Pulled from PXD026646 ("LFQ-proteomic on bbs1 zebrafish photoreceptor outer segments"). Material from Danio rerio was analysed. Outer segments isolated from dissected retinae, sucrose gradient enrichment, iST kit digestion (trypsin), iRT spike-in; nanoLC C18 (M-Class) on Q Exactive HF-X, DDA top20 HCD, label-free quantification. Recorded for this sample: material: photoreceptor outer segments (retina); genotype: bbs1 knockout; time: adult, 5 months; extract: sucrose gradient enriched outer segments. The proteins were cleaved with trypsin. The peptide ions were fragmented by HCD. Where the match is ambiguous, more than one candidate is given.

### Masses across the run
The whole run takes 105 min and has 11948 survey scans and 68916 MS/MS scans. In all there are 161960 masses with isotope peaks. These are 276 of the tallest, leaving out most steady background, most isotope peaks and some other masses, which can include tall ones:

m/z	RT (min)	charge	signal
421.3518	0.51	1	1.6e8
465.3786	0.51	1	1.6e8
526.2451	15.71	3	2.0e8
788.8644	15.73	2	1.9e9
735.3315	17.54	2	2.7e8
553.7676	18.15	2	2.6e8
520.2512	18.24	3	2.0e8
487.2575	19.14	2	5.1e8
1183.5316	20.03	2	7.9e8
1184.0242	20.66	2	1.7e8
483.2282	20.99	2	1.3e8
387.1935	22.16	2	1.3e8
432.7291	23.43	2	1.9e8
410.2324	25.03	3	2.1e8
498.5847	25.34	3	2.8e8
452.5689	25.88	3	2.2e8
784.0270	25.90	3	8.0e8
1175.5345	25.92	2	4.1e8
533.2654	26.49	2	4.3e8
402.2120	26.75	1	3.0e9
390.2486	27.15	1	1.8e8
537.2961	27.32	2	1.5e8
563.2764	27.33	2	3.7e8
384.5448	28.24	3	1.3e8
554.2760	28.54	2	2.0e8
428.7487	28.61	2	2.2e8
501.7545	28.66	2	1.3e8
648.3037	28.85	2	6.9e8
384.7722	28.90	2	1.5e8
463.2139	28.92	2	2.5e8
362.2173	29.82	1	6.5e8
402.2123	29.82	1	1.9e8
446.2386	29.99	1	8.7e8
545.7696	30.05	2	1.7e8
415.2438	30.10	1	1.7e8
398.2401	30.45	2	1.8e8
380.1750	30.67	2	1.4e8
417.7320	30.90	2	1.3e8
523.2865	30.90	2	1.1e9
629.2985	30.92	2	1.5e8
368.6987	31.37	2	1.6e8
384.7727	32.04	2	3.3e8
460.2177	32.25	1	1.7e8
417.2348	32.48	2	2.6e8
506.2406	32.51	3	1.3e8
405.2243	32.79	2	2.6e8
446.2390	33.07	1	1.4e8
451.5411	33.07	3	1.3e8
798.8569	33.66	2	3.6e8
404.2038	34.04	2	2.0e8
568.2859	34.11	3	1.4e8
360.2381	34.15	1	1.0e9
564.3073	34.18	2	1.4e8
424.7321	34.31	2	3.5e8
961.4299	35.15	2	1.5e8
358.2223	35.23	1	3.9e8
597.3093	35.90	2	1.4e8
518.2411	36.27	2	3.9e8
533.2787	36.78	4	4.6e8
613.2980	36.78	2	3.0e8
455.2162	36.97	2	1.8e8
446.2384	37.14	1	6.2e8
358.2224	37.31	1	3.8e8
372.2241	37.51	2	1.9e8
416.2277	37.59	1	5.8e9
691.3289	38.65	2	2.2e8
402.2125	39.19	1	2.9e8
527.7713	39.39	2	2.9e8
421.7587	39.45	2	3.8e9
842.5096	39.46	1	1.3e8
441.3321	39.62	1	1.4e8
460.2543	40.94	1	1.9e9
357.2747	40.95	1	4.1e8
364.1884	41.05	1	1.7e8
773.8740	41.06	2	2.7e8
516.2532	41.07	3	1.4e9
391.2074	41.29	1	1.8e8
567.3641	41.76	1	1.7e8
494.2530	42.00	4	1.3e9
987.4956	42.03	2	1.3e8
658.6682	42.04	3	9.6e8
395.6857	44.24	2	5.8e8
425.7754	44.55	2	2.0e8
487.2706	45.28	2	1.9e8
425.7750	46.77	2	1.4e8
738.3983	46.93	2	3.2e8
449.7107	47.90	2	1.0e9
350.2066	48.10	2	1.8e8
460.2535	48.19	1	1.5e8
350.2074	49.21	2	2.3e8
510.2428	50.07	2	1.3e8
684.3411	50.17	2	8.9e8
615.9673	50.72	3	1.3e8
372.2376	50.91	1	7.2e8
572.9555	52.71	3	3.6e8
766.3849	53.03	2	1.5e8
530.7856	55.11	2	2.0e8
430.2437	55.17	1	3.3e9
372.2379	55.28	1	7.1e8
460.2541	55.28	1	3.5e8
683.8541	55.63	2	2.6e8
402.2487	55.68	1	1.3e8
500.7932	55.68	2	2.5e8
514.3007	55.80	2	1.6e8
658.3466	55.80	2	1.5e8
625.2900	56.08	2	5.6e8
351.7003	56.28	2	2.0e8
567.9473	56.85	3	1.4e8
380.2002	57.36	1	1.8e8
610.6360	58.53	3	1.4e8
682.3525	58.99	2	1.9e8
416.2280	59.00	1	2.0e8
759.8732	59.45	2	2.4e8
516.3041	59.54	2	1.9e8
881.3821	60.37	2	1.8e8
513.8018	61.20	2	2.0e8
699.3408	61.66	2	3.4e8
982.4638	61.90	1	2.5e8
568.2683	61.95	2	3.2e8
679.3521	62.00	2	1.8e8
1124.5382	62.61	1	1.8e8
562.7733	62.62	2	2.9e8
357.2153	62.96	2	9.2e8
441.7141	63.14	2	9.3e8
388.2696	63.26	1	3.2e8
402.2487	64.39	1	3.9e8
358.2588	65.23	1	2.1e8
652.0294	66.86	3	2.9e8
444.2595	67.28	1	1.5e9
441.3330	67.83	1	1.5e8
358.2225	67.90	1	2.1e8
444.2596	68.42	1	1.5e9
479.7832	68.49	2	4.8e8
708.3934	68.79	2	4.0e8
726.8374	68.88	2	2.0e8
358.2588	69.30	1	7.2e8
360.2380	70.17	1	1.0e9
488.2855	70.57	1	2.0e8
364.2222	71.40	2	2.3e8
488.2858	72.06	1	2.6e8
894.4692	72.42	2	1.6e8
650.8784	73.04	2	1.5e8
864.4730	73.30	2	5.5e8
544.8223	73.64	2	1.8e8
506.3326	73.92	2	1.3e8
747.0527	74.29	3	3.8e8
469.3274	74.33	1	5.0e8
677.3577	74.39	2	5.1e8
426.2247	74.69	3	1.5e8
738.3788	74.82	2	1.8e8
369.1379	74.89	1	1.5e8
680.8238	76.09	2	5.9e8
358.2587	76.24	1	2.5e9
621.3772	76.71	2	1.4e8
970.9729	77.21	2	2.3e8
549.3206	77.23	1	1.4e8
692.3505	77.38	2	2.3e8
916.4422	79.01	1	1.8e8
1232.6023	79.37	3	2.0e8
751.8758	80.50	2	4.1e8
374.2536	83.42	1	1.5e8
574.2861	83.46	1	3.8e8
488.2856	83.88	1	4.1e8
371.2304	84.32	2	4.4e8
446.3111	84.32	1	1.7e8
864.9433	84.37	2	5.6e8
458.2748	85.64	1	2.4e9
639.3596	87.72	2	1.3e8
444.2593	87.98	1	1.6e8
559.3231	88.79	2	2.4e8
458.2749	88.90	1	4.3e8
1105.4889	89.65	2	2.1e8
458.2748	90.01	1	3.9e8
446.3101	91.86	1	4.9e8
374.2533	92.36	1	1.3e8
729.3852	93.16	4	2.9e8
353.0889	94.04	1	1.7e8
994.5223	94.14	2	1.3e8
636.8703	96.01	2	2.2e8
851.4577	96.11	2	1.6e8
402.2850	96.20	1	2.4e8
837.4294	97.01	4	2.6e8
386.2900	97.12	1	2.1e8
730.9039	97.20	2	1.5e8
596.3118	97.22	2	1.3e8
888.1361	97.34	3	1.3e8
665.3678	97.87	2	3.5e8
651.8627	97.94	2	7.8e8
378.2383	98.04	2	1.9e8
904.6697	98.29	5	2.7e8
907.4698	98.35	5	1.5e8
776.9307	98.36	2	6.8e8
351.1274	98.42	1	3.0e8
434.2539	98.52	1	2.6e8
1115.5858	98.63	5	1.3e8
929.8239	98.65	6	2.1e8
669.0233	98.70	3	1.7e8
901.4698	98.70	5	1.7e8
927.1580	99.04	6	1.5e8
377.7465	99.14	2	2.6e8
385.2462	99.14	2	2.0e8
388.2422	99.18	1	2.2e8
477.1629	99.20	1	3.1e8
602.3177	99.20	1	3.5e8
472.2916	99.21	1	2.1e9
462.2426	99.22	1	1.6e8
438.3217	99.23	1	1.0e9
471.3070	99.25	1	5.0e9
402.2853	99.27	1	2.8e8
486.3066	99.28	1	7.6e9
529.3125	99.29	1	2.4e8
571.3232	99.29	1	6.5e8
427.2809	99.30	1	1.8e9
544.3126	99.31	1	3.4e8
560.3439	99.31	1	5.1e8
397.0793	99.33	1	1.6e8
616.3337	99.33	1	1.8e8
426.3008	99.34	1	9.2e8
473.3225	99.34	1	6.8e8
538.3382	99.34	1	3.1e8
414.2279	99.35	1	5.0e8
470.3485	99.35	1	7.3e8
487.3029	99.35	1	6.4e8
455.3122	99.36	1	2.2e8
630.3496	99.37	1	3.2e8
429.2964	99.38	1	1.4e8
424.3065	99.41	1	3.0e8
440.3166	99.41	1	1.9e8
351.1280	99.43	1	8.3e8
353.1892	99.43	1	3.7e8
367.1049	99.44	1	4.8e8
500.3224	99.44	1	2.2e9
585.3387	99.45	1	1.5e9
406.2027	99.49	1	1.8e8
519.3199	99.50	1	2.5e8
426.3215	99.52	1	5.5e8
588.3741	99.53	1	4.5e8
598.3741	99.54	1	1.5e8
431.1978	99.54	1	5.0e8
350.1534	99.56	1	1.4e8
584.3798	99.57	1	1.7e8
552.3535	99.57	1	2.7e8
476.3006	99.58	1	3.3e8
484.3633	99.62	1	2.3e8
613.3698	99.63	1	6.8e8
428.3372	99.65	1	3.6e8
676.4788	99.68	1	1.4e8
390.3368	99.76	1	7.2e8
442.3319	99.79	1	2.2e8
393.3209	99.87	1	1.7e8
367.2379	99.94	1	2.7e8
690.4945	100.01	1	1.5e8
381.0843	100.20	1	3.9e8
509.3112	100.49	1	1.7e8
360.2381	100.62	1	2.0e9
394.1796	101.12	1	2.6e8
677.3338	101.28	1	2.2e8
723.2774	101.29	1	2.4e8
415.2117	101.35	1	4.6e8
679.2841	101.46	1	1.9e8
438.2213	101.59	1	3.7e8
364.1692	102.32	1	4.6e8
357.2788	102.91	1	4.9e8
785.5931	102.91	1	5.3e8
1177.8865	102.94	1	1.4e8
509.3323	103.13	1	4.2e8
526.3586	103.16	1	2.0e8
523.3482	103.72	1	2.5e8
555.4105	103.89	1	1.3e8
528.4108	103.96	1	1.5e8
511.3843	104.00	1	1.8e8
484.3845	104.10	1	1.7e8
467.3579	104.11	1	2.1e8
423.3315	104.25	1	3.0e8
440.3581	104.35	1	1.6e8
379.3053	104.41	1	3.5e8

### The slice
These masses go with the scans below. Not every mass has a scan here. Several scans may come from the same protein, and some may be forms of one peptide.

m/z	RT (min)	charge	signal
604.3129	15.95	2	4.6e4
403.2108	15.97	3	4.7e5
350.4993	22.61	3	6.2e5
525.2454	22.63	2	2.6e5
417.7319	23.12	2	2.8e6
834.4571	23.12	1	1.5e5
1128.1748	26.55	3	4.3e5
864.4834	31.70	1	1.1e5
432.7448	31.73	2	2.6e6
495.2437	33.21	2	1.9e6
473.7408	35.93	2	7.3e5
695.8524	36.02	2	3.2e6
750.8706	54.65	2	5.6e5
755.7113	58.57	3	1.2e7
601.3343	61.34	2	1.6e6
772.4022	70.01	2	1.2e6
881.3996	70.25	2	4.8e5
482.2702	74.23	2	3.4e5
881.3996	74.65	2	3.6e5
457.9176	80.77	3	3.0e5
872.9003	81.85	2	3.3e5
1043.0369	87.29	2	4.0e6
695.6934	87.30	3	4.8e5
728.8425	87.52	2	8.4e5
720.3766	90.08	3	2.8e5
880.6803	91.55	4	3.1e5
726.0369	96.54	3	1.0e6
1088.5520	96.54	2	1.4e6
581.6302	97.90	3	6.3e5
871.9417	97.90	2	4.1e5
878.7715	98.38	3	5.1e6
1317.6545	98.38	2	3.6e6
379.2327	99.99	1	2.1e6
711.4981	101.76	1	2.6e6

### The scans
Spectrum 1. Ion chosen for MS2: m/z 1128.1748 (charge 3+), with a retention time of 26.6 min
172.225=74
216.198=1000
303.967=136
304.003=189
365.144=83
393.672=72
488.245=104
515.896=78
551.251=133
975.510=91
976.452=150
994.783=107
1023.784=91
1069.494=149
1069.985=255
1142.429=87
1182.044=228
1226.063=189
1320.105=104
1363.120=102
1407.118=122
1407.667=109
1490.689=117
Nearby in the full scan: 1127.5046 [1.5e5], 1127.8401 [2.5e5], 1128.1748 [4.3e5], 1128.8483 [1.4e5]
Ions assigned: y9++ at 488.245, b6-H2O at 551.251, y9 at 975.510, y21++ at 1069.494, y23++ at 1182.044, y27++ at 1363.120, y30++ at 1490.689
Possible peptides:
1. EPSSPASSSTSPQPQTSESGQSSSSPPSSHKPEP isolated at M+2 | toss-up, 60%
Source protein: ATP-dependent Clp protease proteolytic subunit (clpp, Q502B9), if the peptide is right

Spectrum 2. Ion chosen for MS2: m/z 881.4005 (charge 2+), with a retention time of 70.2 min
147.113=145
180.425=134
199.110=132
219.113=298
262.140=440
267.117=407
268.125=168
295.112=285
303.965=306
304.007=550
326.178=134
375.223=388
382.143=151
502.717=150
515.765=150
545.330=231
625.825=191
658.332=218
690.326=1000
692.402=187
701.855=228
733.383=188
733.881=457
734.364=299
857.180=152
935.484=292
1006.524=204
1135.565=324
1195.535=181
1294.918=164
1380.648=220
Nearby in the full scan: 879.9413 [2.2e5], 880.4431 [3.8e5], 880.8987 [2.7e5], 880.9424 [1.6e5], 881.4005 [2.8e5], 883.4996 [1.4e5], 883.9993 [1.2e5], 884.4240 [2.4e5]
Ions assigned: y1 at 147.113, y2 at 262.140, a2 at 267.117, b2 at 295.112, y3 at 375.223, b3 at 382.143, y5 at 545.330, y12-CH4SO++ at 658.332, y12++ at 690.326, y6 at 692.402, y8 at 935.484, y9 at 1006.524, y10 at 1135.565
Possible peptides:
1. YMSPM(ox)EAQDFGIIDK isolated at M+1 | near certain, 99%
Source protein: ATP-dependent Clp protease proteolytic subunit (clpp, Q502B9)

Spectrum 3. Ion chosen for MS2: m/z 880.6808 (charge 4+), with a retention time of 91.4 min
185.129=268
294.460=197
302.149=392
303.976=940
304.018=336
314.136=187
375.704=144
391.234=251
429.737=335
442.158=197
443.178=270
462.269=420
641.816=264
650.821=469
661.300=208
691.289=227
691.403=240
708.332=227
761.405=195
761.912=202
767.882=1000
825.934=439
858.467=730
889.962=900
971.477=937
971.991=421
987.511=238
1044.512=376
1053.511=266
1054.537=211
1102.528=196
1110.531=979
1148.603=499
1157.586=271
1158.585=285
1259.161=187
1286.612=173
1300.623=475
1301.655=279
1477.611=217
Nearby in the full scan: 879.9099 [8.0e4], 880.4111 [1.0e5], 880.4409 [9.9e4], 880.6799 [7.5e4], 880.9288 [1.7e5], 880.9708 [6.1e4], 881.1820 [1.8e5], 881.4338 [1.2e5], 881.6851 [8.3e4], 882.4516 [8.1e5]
Ions assigned: internal AL at 185.129, internal DPT at 314.136, y3 at 391.234, y8++ at 429.737, internal YYD at 442.158, internal PTDE at 443.178, y4 at 462.269, y12-H2O++ at 641.816, y12++ at 650.821, y13++ at 708.332, y7 at 761.405, b14++ at 825.934, y8 at 858.467, b15++ at 889.962, b16++ at 971.477, y9 at 987.511, b17-NH3++ at 1044.512, y10 at 1102.528, b18++ at 1110.531, b10 at 1148.603, y12 at 1300.623
Possible peptides:
1. RIEVEEALAHPYLEQYYDPTDEPVAEAPFK | very likely, 90%
Source protein: Mitogen-activated protein kinase (mapk1, Q7ZW72)

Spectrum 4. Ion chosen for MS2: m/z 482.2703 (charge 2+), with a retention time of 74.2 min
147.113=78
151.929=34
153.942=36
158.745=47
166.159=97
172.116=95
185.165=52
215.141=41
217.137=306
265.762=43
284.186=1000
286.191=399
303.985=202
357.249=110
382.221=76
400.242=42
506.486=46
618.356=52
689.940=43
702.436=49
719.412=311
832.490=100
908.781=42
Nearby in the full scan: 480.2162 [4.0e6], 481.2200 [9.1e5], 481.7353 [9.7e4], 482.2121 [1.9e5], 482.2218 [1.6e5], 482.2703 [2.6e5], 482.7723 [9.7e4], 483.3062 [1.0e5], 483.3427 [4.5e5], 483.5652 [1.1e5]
Ions assigned: y1 at 147.113, a2 at 217.137, y3 at 357.249, y5 at 618.356, y6 at 719.412, y7 at 832.490
Possible peptides:
1. MLTFNPLK | near certain, 99%
Source protein: a variant or close relative of Mitogen-activated protein kinase (mapk1, Q7ZW72)

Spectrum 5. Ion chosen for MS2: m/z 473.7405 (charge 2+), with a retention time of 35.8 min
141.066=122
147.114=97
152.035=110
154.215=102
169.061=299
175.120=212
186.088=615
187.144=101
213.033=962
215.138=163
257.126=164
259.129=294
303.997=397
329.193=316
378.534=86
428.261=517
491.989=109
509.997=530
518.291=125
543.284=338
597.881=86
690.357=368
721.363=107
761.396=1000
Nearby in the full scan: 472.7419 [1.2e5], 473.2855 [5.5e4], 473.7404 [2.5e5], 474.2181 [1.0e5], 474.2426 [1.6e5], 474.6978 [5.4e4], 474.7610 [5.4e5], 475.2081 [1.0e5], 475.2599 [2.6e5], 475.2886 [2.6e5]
Ions assigned: b2-NH3 at 169.061, y1 at 175.120, b2 at 186.088, b3 at 257.126, y3 at 329.193, y4 at 428.261, y5 at 543.284, y6 at 690.357, y7 at 761.396
Possible peptides:
1. GQAFDVGPR | near certain, 99%
Source protein: Mitogen-activated protein kinase (mapk1, Q7ZW72)

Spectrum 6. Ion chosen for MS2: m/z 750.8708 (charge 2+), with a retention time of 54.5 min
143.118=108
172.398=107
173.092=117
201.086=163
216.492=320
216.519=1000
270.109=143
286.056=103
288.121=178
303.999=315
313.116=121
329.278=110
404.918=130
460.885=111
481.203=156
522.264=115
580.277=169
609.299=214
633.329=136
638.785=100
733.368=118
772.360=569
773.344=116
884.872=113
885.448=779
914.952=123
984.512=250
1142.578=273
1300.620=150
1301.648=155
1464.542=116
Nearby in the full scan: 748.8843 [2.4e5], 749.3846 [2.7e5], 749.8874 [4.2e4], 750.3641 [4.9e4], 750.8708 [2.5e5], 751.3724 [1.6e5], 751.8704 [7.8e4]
Ions assigned: a2 at 173.092, b2 at 201.086, b3-H2O at 270.109, b3 at 288.121, y4 at 522.264, y5 at 609.299, y6 at 772.360, y7 at 885.448, y8 at 984.512, y10 at 1142.578
Possible peptides:
1. EASAGTVIYSYSPR | near certain, 99%
Source protein: NADH dehydrogenase [ubiquinone] 1 alpha subcomplex assembly factor 3 (ndufaf3, A1L1F1)

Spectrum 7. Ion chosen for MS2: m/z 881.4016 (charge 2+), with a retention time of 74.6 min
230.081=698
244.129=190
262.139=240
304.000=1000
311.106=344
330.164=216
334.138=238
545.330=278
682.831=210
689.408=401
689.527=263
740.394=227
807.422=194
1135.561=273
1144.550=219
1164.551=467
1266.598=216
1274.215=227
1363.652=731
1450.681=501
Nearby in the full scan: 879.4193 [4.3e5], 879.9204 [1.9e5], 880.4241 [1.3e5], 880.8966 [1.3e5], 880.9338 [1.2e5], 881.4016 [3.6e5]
Ions assigned: y2-H2O at 244.129, y2 at 262.139, b2 at 311.106, b3-CH4SO at 334.138, y5 at 545.330, y7 at 807.422, y10 at 1135.561, y11 at 1266.598, y12 at 1363.652, y13 at 1450.681
Possible peptides:
1. YM(ox)SPMEAQDFGIIDK isolated at M+1 | near certain, 99%
Source protein: ATP-dependent Clp protease proteolytic subunit (clpp, Q502B9)

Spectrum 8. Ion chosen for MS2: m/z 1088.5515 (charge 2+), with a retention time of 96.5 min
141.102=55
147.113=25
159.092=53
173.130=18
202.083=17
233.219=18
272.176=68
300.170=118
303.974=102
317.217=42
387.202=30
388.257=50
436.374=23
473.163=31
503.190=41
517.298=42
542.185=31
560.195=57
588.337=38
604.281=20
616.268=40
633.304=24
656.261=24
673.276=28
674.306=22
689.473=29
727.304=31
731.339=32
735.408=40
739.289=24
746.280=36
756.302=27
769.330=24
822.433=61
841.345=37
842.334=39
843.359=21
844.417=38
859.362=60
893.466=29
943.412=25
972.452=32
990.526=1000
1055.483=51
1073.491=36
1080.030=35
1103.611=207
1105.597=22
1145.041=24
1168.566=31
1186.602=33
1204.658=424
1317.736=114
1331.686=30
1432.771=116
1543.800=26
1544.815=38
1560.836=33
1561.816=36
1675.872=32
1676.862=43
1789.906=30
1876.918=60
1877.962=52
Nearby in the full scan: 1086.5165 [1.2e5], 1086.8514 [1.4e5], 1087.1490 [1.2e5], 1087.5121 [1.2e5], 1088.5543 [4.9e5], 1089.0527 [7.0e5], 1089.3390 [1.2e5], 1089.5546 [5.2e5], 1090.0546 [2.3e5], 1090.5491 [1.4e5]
Ions assigned: y1 at 147.113, W immonium at 159.092, internal SN at 202.083, a2 at 272.176, b2 at 300.170, y3 at 317.217, b3 at 387.202, y4 at 388.257, internal NDQD at 473.163, internal WSND at 503.190, y5 at 517.298, y6 at 588.337, b5 at 616.268, b6-NH3 at 727.304, y7 at 735.408, y8 at 822.433, b7-H2O at 841.345, b7-NH3 at 842.334, b7 at 859.362, y9 at 893.466, b8 at 972.452, y10 at 990.526, b9-H2O at 1055.483, b9 at 1073.491, prec-NH3++ at 1080.030, y11 at 1103.611, b10-H2O at 1168.566, y12 at 1204.658, y13 at 1317.736, y14 at 1432.771, y15-NH3 at 1543.800, y15-NH3 iso1 at 1544.815, y15 at 1560.836, y16 at 1675.872, y16 iso1 at 1676.862, y17 at 1789.906, y18 at 1876.918
Possible peptides:
1. IWSNDQDITLPASFAEAGLK | near certain, 99%
Source protein: Glutathione S-transferase kappa 1 (gstk1, A0AB32T2G0)

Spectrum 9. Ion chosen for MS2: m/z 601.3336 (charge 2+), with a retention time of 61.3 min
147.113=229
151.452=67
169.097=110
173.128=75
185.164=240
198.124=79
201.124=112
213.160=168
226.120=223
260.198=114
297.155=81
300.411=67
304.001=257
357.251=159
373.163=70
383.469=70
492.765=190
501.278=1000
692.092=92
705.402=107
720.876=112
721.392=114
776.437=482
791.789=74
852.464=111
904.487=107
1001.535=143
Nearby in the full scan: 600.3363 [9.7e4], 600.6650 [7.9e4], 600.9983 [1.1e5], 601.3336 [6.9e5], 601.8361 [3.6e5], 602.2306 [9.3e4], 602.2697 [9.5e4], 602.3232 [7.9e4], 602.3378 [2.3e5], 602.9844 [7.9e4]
Ions assigned: y1 at 147.113, a2 at 173.128, internal PQ-CO at 198.124, b2 at 201.124, internal PQ at 226.120, y2 at 260.198, internal PQA at 297.155, y9-NH3++ at 492.765, y9++ at 501.278, y6 at 705.402, y7 at 776.437, y8 at 904.487, y9 at 1001.535
Possible peptides:
1. LSPQAMNSIIK | near certain, 99%
Source protein: Sorcin (sri, F1R4I7)

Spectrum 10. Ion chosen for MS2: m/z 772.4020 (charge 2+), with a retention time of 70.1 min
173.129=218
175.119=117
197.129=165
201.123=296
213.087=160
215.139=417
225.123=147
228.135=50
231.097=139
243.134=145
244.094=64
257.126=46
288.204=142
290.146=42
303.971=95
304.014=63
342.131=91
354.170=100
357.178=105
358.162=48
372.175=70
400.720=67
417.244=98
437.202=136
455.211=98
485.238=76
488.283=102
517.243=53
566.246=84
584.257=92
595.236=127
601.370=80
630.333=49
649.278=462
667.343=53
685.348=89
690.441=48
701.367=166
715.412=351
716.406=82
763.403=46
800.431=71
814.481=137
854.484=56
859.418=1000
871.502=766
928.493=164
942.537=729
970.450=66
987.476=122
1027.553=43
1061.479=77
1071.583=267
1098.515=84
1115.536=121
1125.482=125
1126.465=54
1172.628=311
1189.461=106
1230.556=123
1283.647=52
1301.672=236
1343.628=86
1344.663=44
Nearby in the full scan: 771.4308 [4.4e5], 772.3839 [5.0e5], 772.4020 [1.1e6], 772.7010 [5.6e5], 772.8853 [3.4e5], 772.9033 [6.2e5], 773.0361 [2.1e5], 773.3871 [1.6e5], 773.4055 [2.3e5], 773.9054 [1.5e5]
Ions assigned: y1 at 175.119, internal ET-H2O at 213.087, a2 at 215.139, b2-H2O at 225.123, internal NL at 228.135, internal ET at 231.097, b2 at 243.134, y2 at 288.204, b3-H2O at 354.170, internal EAGV at 357.178, b3 at 372.175, y3 at 417.244, b4-H2O at 455.211, y4 at 488.283, b5-H2O at 584.257, y5 at 601.370, y6 at 715.412, prec-H2O++ at 763.403, y7 at 814.481, y8-NH3 at 854.484, y8 at 871.502, y9 at 942.537, y10 at 1071.583, y11 at 1172.628, y12 at 1301.672
Possible peptides:
1. EIETEAGVNLAELR | near certain, 99%
Source protein: Cytochrome b-c1 complex subunit Rieske, mitochondrial (uqcrfs1, A7MCR1)
Apparently also in the isolation window: TVLDQQPIPMMDR (2+, m/z 772.38): b2 at 201.123, y2 at 290.146, y5 at 649.278, b6 at 685.348, y7 at 859.418, y8 at 987.476, y9 at 1115.536, y10 at 1230.556

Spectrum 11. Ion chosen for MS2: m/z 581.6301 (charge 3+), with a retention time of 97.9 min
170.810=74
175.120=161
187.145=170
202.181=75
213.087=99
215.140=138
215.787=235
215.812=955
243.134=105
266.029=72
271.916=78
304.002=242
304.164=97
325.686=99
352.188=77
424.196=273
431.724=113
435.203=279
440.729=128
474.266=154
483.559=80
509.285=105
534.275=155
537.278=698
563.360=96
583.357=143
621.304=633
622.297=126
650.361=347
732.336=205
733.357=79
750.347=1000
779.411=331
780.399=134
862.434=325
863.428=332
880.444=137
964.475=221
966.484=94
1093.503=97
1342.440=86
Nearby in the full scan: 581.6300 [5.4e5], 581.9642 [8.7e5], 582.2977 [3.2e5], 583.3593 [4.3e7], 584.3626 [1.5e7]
Ions assigned: y1 at 175.120, internal TI-CO at 187.145, internal TI at 215.140, internal LE at 243.134, y2 at 304.164, b6++ at 325.686, b4 at 424.196, b8-H2O++ at 431.724, y3 at 435.203, b8++ at 440.729, a5 at 509.285, y4 at 534.275, b5 at 537.278, y5 at 621.304, b6 at 650.361, y6-H2O at 732.336, y6 at 750.347, b7 at 779.411, b8-H2O at 862.434, y7 at 863.428, b8 at 880.444, y8 at 964.475, y9 at 1093.503
Possible peptides:
1. HTGQLLETIESVMER | near certain, 99%
Source protein: ATP-dependent Clp protease proteolytic subunit (clpp, Q502B9)

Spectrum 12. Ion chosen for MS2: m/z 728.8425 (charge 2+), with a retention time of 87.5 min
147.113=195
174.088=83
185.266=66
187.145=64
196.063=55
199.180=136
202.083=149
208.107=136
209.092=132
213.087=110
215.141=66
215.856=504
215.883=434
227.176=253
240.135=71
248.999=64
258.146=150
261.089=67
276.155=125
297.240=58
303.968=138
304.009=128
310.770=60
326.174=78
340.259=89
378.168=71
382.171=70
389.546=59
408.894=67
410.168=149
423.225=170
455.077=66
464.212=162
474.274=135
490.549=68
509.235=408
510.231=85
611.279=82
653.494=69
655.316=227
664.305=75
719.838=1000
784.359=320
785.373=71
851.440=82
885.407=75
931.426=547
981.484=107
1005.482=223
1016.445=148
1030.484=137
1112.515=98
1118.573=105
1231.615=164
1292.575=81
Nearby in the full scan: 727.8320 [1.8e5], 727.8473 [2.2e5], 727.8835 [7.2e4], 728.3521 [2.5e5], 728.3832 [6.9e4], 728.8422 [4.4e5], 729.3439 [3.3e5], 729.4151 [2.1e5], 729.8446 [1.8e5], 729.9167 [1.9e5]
Ions assigned: y1 at 147.113, internal SN-CO at 174.088, internal SN at 202.083, b2-H2O at 208.107, b2-NH3 at 209.092, y2-H2O at 258.146, y2 at 276.155, internal FET at 378.168, b4-NH3 at 410.168, y3 at 423.225, b5-NH3 at 509.235, y5 at 655.316, prec-H2O++ at 719.838, y6 at 784.359, b8-H2O at 885.407, y7 at 931.426, b9-H2O at 1016.445, y8 at 1030.484, b11-H2O at 1292.575
Possible peptides:
1. QPSNVFETMFEK | near certain, 99%
Source protein: Glutathione S-transferase kappa 1 (gstk1, A0AB32T2G0)

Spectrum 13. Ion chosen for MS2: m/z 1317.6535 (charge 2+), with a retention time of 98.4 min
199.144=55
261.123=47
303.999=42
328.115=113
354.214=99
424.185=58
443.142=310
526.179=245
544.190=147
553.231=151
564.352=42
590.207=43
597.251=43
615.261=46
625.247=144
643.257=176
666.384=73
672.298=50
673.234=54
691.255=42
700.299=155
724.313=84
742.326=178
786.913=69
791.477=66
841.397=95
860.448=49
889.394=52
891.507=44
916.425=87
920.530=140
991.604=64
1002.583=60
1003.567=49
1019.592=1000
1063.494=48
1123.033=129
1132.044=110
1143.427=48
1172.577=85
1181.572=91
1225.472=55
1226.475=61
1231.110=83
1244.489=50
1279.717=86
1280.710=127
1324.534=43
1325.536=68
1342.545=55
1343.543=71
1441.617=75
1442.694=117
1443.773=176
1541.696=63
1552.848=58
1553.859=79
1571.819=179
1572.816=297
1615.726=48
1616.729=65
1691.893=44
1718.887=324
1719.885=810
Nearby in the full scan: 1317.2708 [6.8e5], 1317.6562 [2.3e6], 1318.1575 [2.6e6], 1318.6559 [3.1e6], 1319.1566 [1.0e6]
Ions assigned: internal PDD at 328.115, b4 at 354.214, internal PYY at 424.185, internal PDDD at 443.142, internal PDDDT at 544.190, internal PYYE at 553.231, b6 at 564.352, internal PDDDTV at 643.257, internal PLNLEV at 666.384, internal PYYEF at 700.299, b8 at 791.477, y9 at 916.425, b9 at 920.530, a10 at 991.604, b10 at 1019.592, y10 at 1063.494, b20-NH3++ at 1123.033, b21-NH3++ at 1172.577, b12 at 1279.717, b12 iso1 at 1280.710, b14 at 1571.819, b14 iso1 at 1572.816, y14 at 1615.726, y14 iso1 at 1616.729, b15 at 1718.887
Possible peptides:
1. KGPAPLNLEVPYYEFPDDDTVVVG | very likely, 90%
Source protein: Cytochrome b-c1 complex subunit Rieske, mitochondrial (uqcrfs1, A7MCR1)

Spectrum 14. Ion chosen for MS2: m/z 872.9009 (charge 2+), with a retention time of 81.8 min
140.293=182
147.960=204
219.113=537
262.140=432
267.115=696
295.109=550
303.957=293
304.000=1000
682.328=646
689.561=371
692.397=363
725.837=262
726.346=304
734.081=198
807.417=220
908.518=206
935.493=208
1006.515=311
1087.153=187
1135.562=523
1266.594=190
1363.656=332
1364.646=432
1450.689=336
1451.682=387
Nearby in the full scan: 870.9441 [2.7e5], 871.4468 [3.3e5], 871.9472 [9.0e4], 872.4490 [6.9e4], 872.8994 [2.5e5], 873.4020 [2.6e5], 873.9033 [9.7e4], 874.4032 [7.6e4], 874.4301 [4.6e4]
Ions assigned: y2 at 262.140, a2 at 267.115, b2 at 295.109, y12++ at 682.328, y6 at 692.397, y13++ at 725.837, y7 at 807.417, y8 at 935.493, y9 at 1006.515, y10 at 1135.562, y11 at 1266.594, y12 at 1363.656, y13 at 1450.689, y13 iso1 at 1451.682
Possible peptides:
1. YMSPMEAQDFGIIDK | near certain, 99%
Source protein: ATP-dependent Clp protease proteolytic subunit (clpp, Q502B9)

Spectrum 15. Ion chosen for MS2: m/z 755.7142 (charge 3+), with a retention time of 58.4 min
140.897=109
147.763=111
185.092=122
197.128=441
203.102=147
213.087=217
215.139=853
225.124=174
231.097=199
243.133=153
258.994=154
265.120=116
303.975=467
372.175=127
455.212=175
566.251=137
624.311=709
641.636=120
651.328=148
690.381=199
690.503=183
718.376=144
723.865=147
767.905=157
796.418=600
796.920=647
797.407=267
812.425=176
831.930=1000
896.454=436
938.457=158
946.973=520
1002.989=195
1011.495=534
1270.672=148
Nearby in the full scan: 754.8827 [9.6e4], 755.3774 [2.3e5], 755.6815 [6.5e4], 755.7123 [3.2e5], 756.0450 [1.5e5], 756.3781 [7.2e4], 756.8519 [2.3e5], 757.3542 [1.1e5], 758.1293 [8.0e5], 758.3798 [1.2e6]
Ions assigned: internal DP-CO at 185.092, internal ET-CO at 203.102, internal DP at 213.087, a2 at 215.139, b2-H2O at 225.124, internal ET at 231.097, b2 at 243.133, b3 at 372.175, b4-H2O at 455.212, y5 at 624.311, y12++ at 718.376, y13++ at 767.905, y14++ at 796.418, y14++ iso1 at 796.920, y15++ at 831.930, y16++ at 896.454, y17-NH3++ at 938.457, y17++ at 946.973, y18-NH3++ at 1002.989, y18++ at 1011.495
Possible peptides:
1. EIETEAGVNLAELRDPQHDK isolated at M+1 | very likely, 90%
Source protein: Cytochrome b-c1 complex subunit Rieske, mitochondrial (uqcrfs1, A7MCR1)

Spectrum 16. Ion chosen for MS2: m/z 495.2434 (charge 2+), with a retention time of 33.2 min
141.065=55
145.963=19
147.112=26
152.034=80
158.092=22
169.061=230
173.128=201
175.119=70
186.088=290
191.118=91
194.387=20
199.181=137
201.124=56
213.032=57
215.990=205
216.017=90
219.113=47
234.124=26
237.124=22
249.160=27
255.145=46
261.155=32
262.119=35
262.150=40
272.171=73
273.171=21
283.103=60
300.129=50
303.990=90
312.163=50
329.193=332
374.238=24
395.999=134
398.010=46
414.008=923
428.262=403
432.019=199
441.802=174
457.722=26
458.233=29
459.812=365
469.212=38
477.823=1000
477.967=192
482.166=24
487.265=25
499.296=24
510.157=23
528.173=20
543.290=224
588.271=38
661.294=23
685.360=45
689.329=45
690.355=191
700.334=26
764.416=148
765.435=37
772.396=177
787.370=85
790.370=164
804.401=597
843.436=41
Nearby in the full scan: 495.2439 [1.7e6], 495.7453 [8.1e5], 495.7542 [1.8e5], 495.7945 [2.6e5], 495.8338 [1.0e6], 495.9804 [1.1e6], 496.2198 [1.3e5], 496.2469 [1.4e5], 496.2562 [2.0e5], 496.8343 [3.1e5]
Ions assigned: a2 at 158.092, b2-NH3 at 169.061, y1 at 175.119, b2 at 186.088, y2-NH3 at 255.145, y2 at 272.171, b3-NH3 at 283.103, b3 at 300.129, y3-NH3 at 312.163, y3 at 329.193, y4 at 428.262, y5 at 543.290, b6 at 661.294, y6 at 690.355, y7-NH3 at 787.370, y7 at 804.401
Possible peptides:
1. GQNFDVGPR | near certain, 99%
Source protein: a variant or close relative of Mitogen-activated protein kinase (mapk1, Q7ZW72)

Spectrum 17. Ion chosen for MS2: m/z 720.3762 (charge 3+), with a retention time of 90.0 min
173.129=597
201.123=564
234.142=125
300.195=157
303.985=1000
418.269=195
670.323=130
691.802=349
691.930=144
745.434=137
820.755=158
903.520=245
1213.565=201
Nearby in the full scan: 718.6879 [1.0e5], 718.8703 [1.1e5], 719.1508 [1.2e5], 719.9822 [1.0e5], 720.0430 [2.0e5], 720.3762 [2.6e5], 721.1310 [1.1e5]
Ions assigned: a2 at 173.129, b2 at 201.123, y2 at 234.142, b3 at 300.195, y4 at 418.269, y7 at 745.434, y9 at 903.520
Possible peptides:
1. TVVTQFVSSM(ox)SASADVLALSK isolated at M+2 | very likely, 90%
Source protein: Cytochrome b-c1 complex subunit Rieske, mitochondrial (uqcrfs1, A7MCR1)

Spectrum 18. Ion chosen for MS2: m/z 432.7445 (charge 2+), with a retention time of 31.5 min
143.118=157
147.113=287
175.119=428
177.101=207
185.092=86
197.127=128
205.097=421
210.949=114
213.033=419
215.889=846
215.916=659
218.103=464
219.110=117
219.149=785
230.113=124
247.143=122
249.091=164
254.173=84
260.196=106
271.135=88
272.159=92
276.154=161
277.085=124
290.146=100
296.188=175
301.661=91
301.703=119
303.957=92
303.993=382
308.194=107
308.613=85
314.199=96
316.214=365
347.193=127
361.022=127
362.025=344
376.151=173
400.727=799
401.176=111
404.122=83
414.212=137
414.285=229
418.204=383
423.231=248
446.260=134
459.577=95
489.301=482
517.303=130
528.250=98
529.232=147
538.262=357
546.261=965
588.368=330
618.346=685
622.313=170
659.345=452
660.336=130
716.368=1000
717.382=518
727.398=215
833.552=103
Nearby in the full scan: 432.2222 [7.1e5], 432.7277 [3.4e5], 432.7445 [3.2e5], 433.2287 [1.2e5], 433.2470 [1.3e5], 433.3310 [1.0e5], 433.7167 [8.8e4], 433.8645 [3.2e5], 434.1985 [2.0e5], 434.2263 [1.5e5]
Ions assigned: y1 at 147.113, a2 at 219.149, b2 at 247.143, y2 at 276.154, y3 at 347.193, y4 at 446.260, y5 at 517.303, y6 at 618.346
Possible peptides:
1. FVTAVAEK | very likely, 90%
Source protein: Glutathione S-transferase kappa 1 (gstk1, A0AB32T2G0)

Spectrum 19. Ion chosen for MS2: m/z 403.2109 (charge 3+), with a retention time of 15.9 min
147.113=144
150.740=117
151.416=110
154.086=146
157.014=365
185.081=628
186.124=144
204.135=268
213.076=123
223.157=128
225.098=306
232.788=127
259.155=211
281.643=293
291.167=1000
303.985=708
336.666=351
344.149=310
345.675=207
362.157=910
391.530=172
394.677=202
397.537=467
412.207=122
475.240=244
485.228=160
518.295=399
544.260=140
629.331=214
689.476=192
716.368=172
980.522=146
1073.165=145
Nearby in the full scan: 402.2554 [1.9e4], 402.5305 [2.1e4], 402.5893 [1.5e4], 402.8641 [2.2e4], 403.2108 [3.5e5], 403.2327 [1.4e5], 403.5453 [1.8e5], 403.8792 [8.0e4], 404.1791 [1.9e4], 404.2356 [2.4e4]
Ions assigned: y1 at 147.113, y2-H2O at 186.124, y2 at 204.135, b2 at 225.098, b5++ at 281.643, y3 at 291.167, b6-H2O++ at 336.666, b3-H2O at 344.149, b6++ at 345.675, b3 at 362.157, prec-NH3+++ at 397.537, b4 at 475.240, y5 at 518.295, b5-H2O at 544.260, y6-NH3 at 629.331, y7-NH3 at 716.368
Possible peptides:
1. SHHISQNLSGK | near certain, 99%
Source protein: Dehydrogenase/reductase (SDR family) member 4 (dhrs4, F1Q8N0)

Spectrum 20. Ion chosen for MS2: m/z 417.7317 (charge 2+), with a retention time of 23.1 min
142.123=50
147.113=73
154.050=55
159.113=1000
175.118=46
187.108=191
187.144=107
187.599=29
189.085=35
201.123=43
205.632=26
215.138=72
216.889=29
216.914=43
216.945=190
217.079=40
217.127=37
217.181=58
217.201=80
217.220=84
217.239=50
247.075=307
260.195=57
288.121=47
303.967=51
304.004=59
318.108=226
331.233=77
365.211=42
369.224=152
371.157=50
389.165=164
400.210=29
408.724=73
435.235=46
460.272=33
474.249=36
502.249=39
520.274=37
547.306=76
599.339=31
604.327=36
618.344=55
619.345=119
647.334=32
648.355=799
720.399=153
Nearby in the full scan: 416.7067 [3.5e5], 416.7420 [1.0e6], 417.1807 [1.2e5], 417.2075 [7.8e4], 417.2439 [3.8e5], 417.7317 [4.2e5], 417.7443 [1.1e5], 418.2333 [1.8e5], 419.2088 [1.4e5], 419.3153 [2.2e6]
Ions assigned: y1 at 147.113, a2 at 159.113, b2 at 187.108, internal TS at 189.085, internal VT at 201.123, internal SE at 217.079, y2 at 260.195, y3 at 331.233, y7-H2O++ at 365.211, internal TSEA at 389.165, prec-H2O++ at 408.724, y4 at 460.272, y5 at 547.306, y6 at 648.355
Possible peptides:
1. SVTSEAIK | near certain, 99%
Source protein: a variant or close relative of Glutathione S-transferase kappa 1 (gstk1, A0AB32T2G0)

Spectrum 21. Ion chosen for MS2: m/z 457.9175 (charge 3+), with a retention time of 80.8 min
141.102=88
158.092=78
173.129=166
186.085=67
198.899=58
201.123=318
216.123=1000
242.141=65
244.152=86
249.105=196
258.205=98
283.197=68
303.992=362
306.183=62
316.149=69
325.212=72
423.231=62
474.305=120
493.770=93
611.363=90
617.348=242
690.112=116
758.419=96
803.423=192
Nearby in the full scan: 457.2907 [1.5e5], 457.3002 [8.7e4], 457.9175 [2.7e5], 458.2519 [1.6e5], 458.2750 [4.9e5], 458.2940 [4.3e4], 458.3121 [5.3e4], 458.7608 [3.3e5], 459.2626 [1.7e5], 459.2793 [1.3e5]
Ions assigned: a2 at 158.092, b2 at 186.085, y5++ at 306.183, y4 at 474.305, y8++ at 493.770, y5 at 611.363, y6 at 758.419
Possible peptides:
1. NASIDIFHSIVR | very likely, 90%
Source protein: 26S proteasome non-ATPase regulatory subunit 11B (psmd11b, F1QGH9)

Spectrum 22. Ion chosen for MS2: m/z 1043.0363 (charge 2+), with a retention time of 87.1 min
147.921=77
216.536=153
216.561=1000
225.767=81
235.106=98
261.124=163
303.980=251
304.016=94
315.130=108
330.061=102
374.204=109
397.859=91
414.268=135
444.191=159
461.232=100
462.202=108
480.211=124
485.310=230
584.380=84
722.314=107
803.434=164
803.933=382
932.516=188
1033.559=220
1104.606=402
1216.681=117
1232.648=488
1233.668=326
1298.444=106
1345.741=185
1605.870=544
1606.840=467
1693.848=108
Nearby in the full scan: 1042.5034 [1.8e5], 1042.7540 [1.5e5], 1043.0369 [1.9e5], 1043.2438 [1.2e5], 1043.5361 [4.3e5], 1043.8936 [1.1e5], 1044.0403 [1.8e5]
Ions assigned: internal FS at 235.106, internal PY at 261.124, internal PYL at 374.204, y4 at 414.268, b5-H2O at 462.202, b5 at 480.211, y5 at 485.310, y6 at 584.380, b7-H2O at 722.314, y15++ at 803.434, y9 at 932.516, y10 at 1033.559, y11 at 1104.606, y12 at 1232.648, y13 at 1345.741, y15 at 1605.870
Possible peptides:
1. SGTFSPYLQATNYAVAGPLK | very likely, 90%
Source protein: Cytochrome b-c1 complex subunit Rieske, mitochondrial (uqcrfs1, A7MCR1)

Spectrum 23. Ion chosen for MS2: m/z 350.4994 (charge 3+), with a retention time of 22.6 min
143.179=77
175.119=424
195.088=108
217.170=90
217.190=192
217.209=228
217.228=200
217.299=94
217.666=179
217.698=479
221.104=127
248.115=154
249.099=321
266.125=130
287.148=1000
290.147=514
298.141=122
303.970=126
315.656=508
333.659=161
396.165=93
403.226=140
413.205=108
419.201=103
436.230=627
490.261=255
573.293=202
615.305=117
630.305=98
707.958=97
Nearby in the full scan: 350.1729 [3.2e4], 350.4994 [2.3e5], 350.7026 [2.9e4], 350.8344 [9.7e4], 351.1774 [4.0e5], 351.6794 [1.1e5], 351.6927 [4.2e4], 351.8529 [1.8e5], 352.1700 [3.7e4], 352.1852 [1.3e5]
Ions assigned: y1 at 175.119, b2-H2O at 248.115, b2-NH3 at 249.099, b2 at 266.125, y2 at 290.147, b3-NH3 at 396.165, y3 at 403.226, y4 at 490.261
Possible peptides:
1. QHFM(ox)SIDR | near certain, 99%
Source protein: Sorcin (sri, F1R4I7)

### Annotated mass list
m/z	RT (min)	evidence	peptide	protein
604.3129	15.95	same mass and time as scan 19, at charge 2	SHHISQNLSGK	dhrs4
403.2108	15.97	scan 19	SHHISQNLSGK	dhrs4
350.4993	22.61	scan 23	QHFM(ox)SIDR	sri
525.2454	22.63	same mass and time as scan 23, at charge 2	QHFM(ox)SIDR	sri
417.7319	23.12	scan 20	SVTSEAIK	a variant or close relative of gstk1
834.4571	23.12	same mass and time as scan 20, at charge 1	SVTSEAIK	a variant or close relative of gstk1
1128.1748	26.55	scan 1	EPSSPASSSTSPQPQTSESGQSSSSPPSSHKPEP isolated at M+2 (uncertain)	clpp, if the peptide is right
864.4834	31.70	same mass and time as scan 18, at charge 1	FVTAVAEK	gstk1
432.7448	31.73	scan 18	FVTAVAEK	gstk1
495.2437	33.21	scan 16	GQNFDVGPR	a variant or close relative of mapk1
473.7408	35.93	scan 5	GQAFDVGPR	mapk1
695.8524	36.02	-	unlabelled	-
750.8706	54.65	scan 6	EASAGTVIYSYSPR	ndufaf3
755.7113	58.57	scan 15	EIETEAGVNLAELRDPQHDK isolated at M+1	uqcrfs1
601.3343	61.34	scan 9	LSPQAMNSIIK	sri
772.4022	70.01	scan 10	EIETEAGVNLAELR	uqcrfs1
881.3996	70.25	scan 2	YMSPM(ox)EAQDFGIIDK isolated at M+1	clpp
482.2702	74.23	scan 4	MLTFNPLK	a variant or close relative of mapk1
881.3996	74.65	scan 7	YM(ox)SPMEAQDFGIIDK isolated at M+1	clpp
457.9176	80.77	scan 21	NASIDIFHSIVR	psmd11b
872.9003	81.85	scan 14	YMSPMEAQDFGIIDK	clpp
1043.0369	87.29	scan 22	SGTFSPYLQATNYAVAGPLK	uqcrfs1
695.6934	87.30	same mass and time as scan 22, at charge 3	SGTFSPYLQATNYAVAGPLK	uqcrfs1
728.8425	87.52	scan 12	QPSNVFETMFEK	gstk1
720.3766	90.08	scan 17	TVVTQFVSSM(ox)SASADVLALSK isolated at M+2	uqcrfs1
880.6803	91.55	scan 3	RIEVEEALAHPYLEQYYDPTDEPVAEAPFK	mapk1
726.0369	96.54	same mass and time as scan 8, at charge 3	IWSNDQDITLPASFAEAGLK	gstk1
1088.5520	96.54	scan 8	IWSNDQDITLPASFAEAGLK	gstk1
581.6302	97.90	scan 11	HTGQLLETIESVMER	clpp
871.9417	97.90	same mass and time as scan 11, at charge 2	HTGQLLETIESVMER	clpp
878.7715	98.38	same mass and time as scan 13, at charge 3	KGPAPLNLEVPYYEFPDDDTVVVG	uqcrfs1
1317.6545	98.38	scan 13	KGPAPLNLEVPYYEFPDDDTVVVG	uqcrfs1
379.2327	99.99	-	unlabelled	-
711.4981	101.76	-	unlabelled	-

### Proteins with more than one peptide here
- Scans 2, 7, 11 and 14: 2 peptides of ATP-dependent Clp protease proteolytic subunit (clpp, Q502B9). These scans cover residues 183-197 and 200-214 of its 266 residues. Scan 1 may belong here too.
- Scans 3, 4, 5 and 16: 4 peptides of Mitogen-activated protein kinase (mapk1, Q7ZW72) or of its close relatives.
- Scans 8, 12, 18 and 20: 4 peptides of Glutathione S-transferase kappa 1 (gstk1, A0AB32T2G0) or of its close relatives.
- Scans 9 and 23: 2 peptides of Sorcin (sri, F1R4I7). These scans cover residues 99-106 and 128-138 of its 190 residues.
- Scans 10, 13, 15, 17 and 22: 5 peptides of Cytochrome b-c1 complex subunit Rieske, mitochondrial (uqcrfs1, A7MCR1). These scans cover residues 8-27, 130-150, 182-201 and 250-273 of its 273 residues.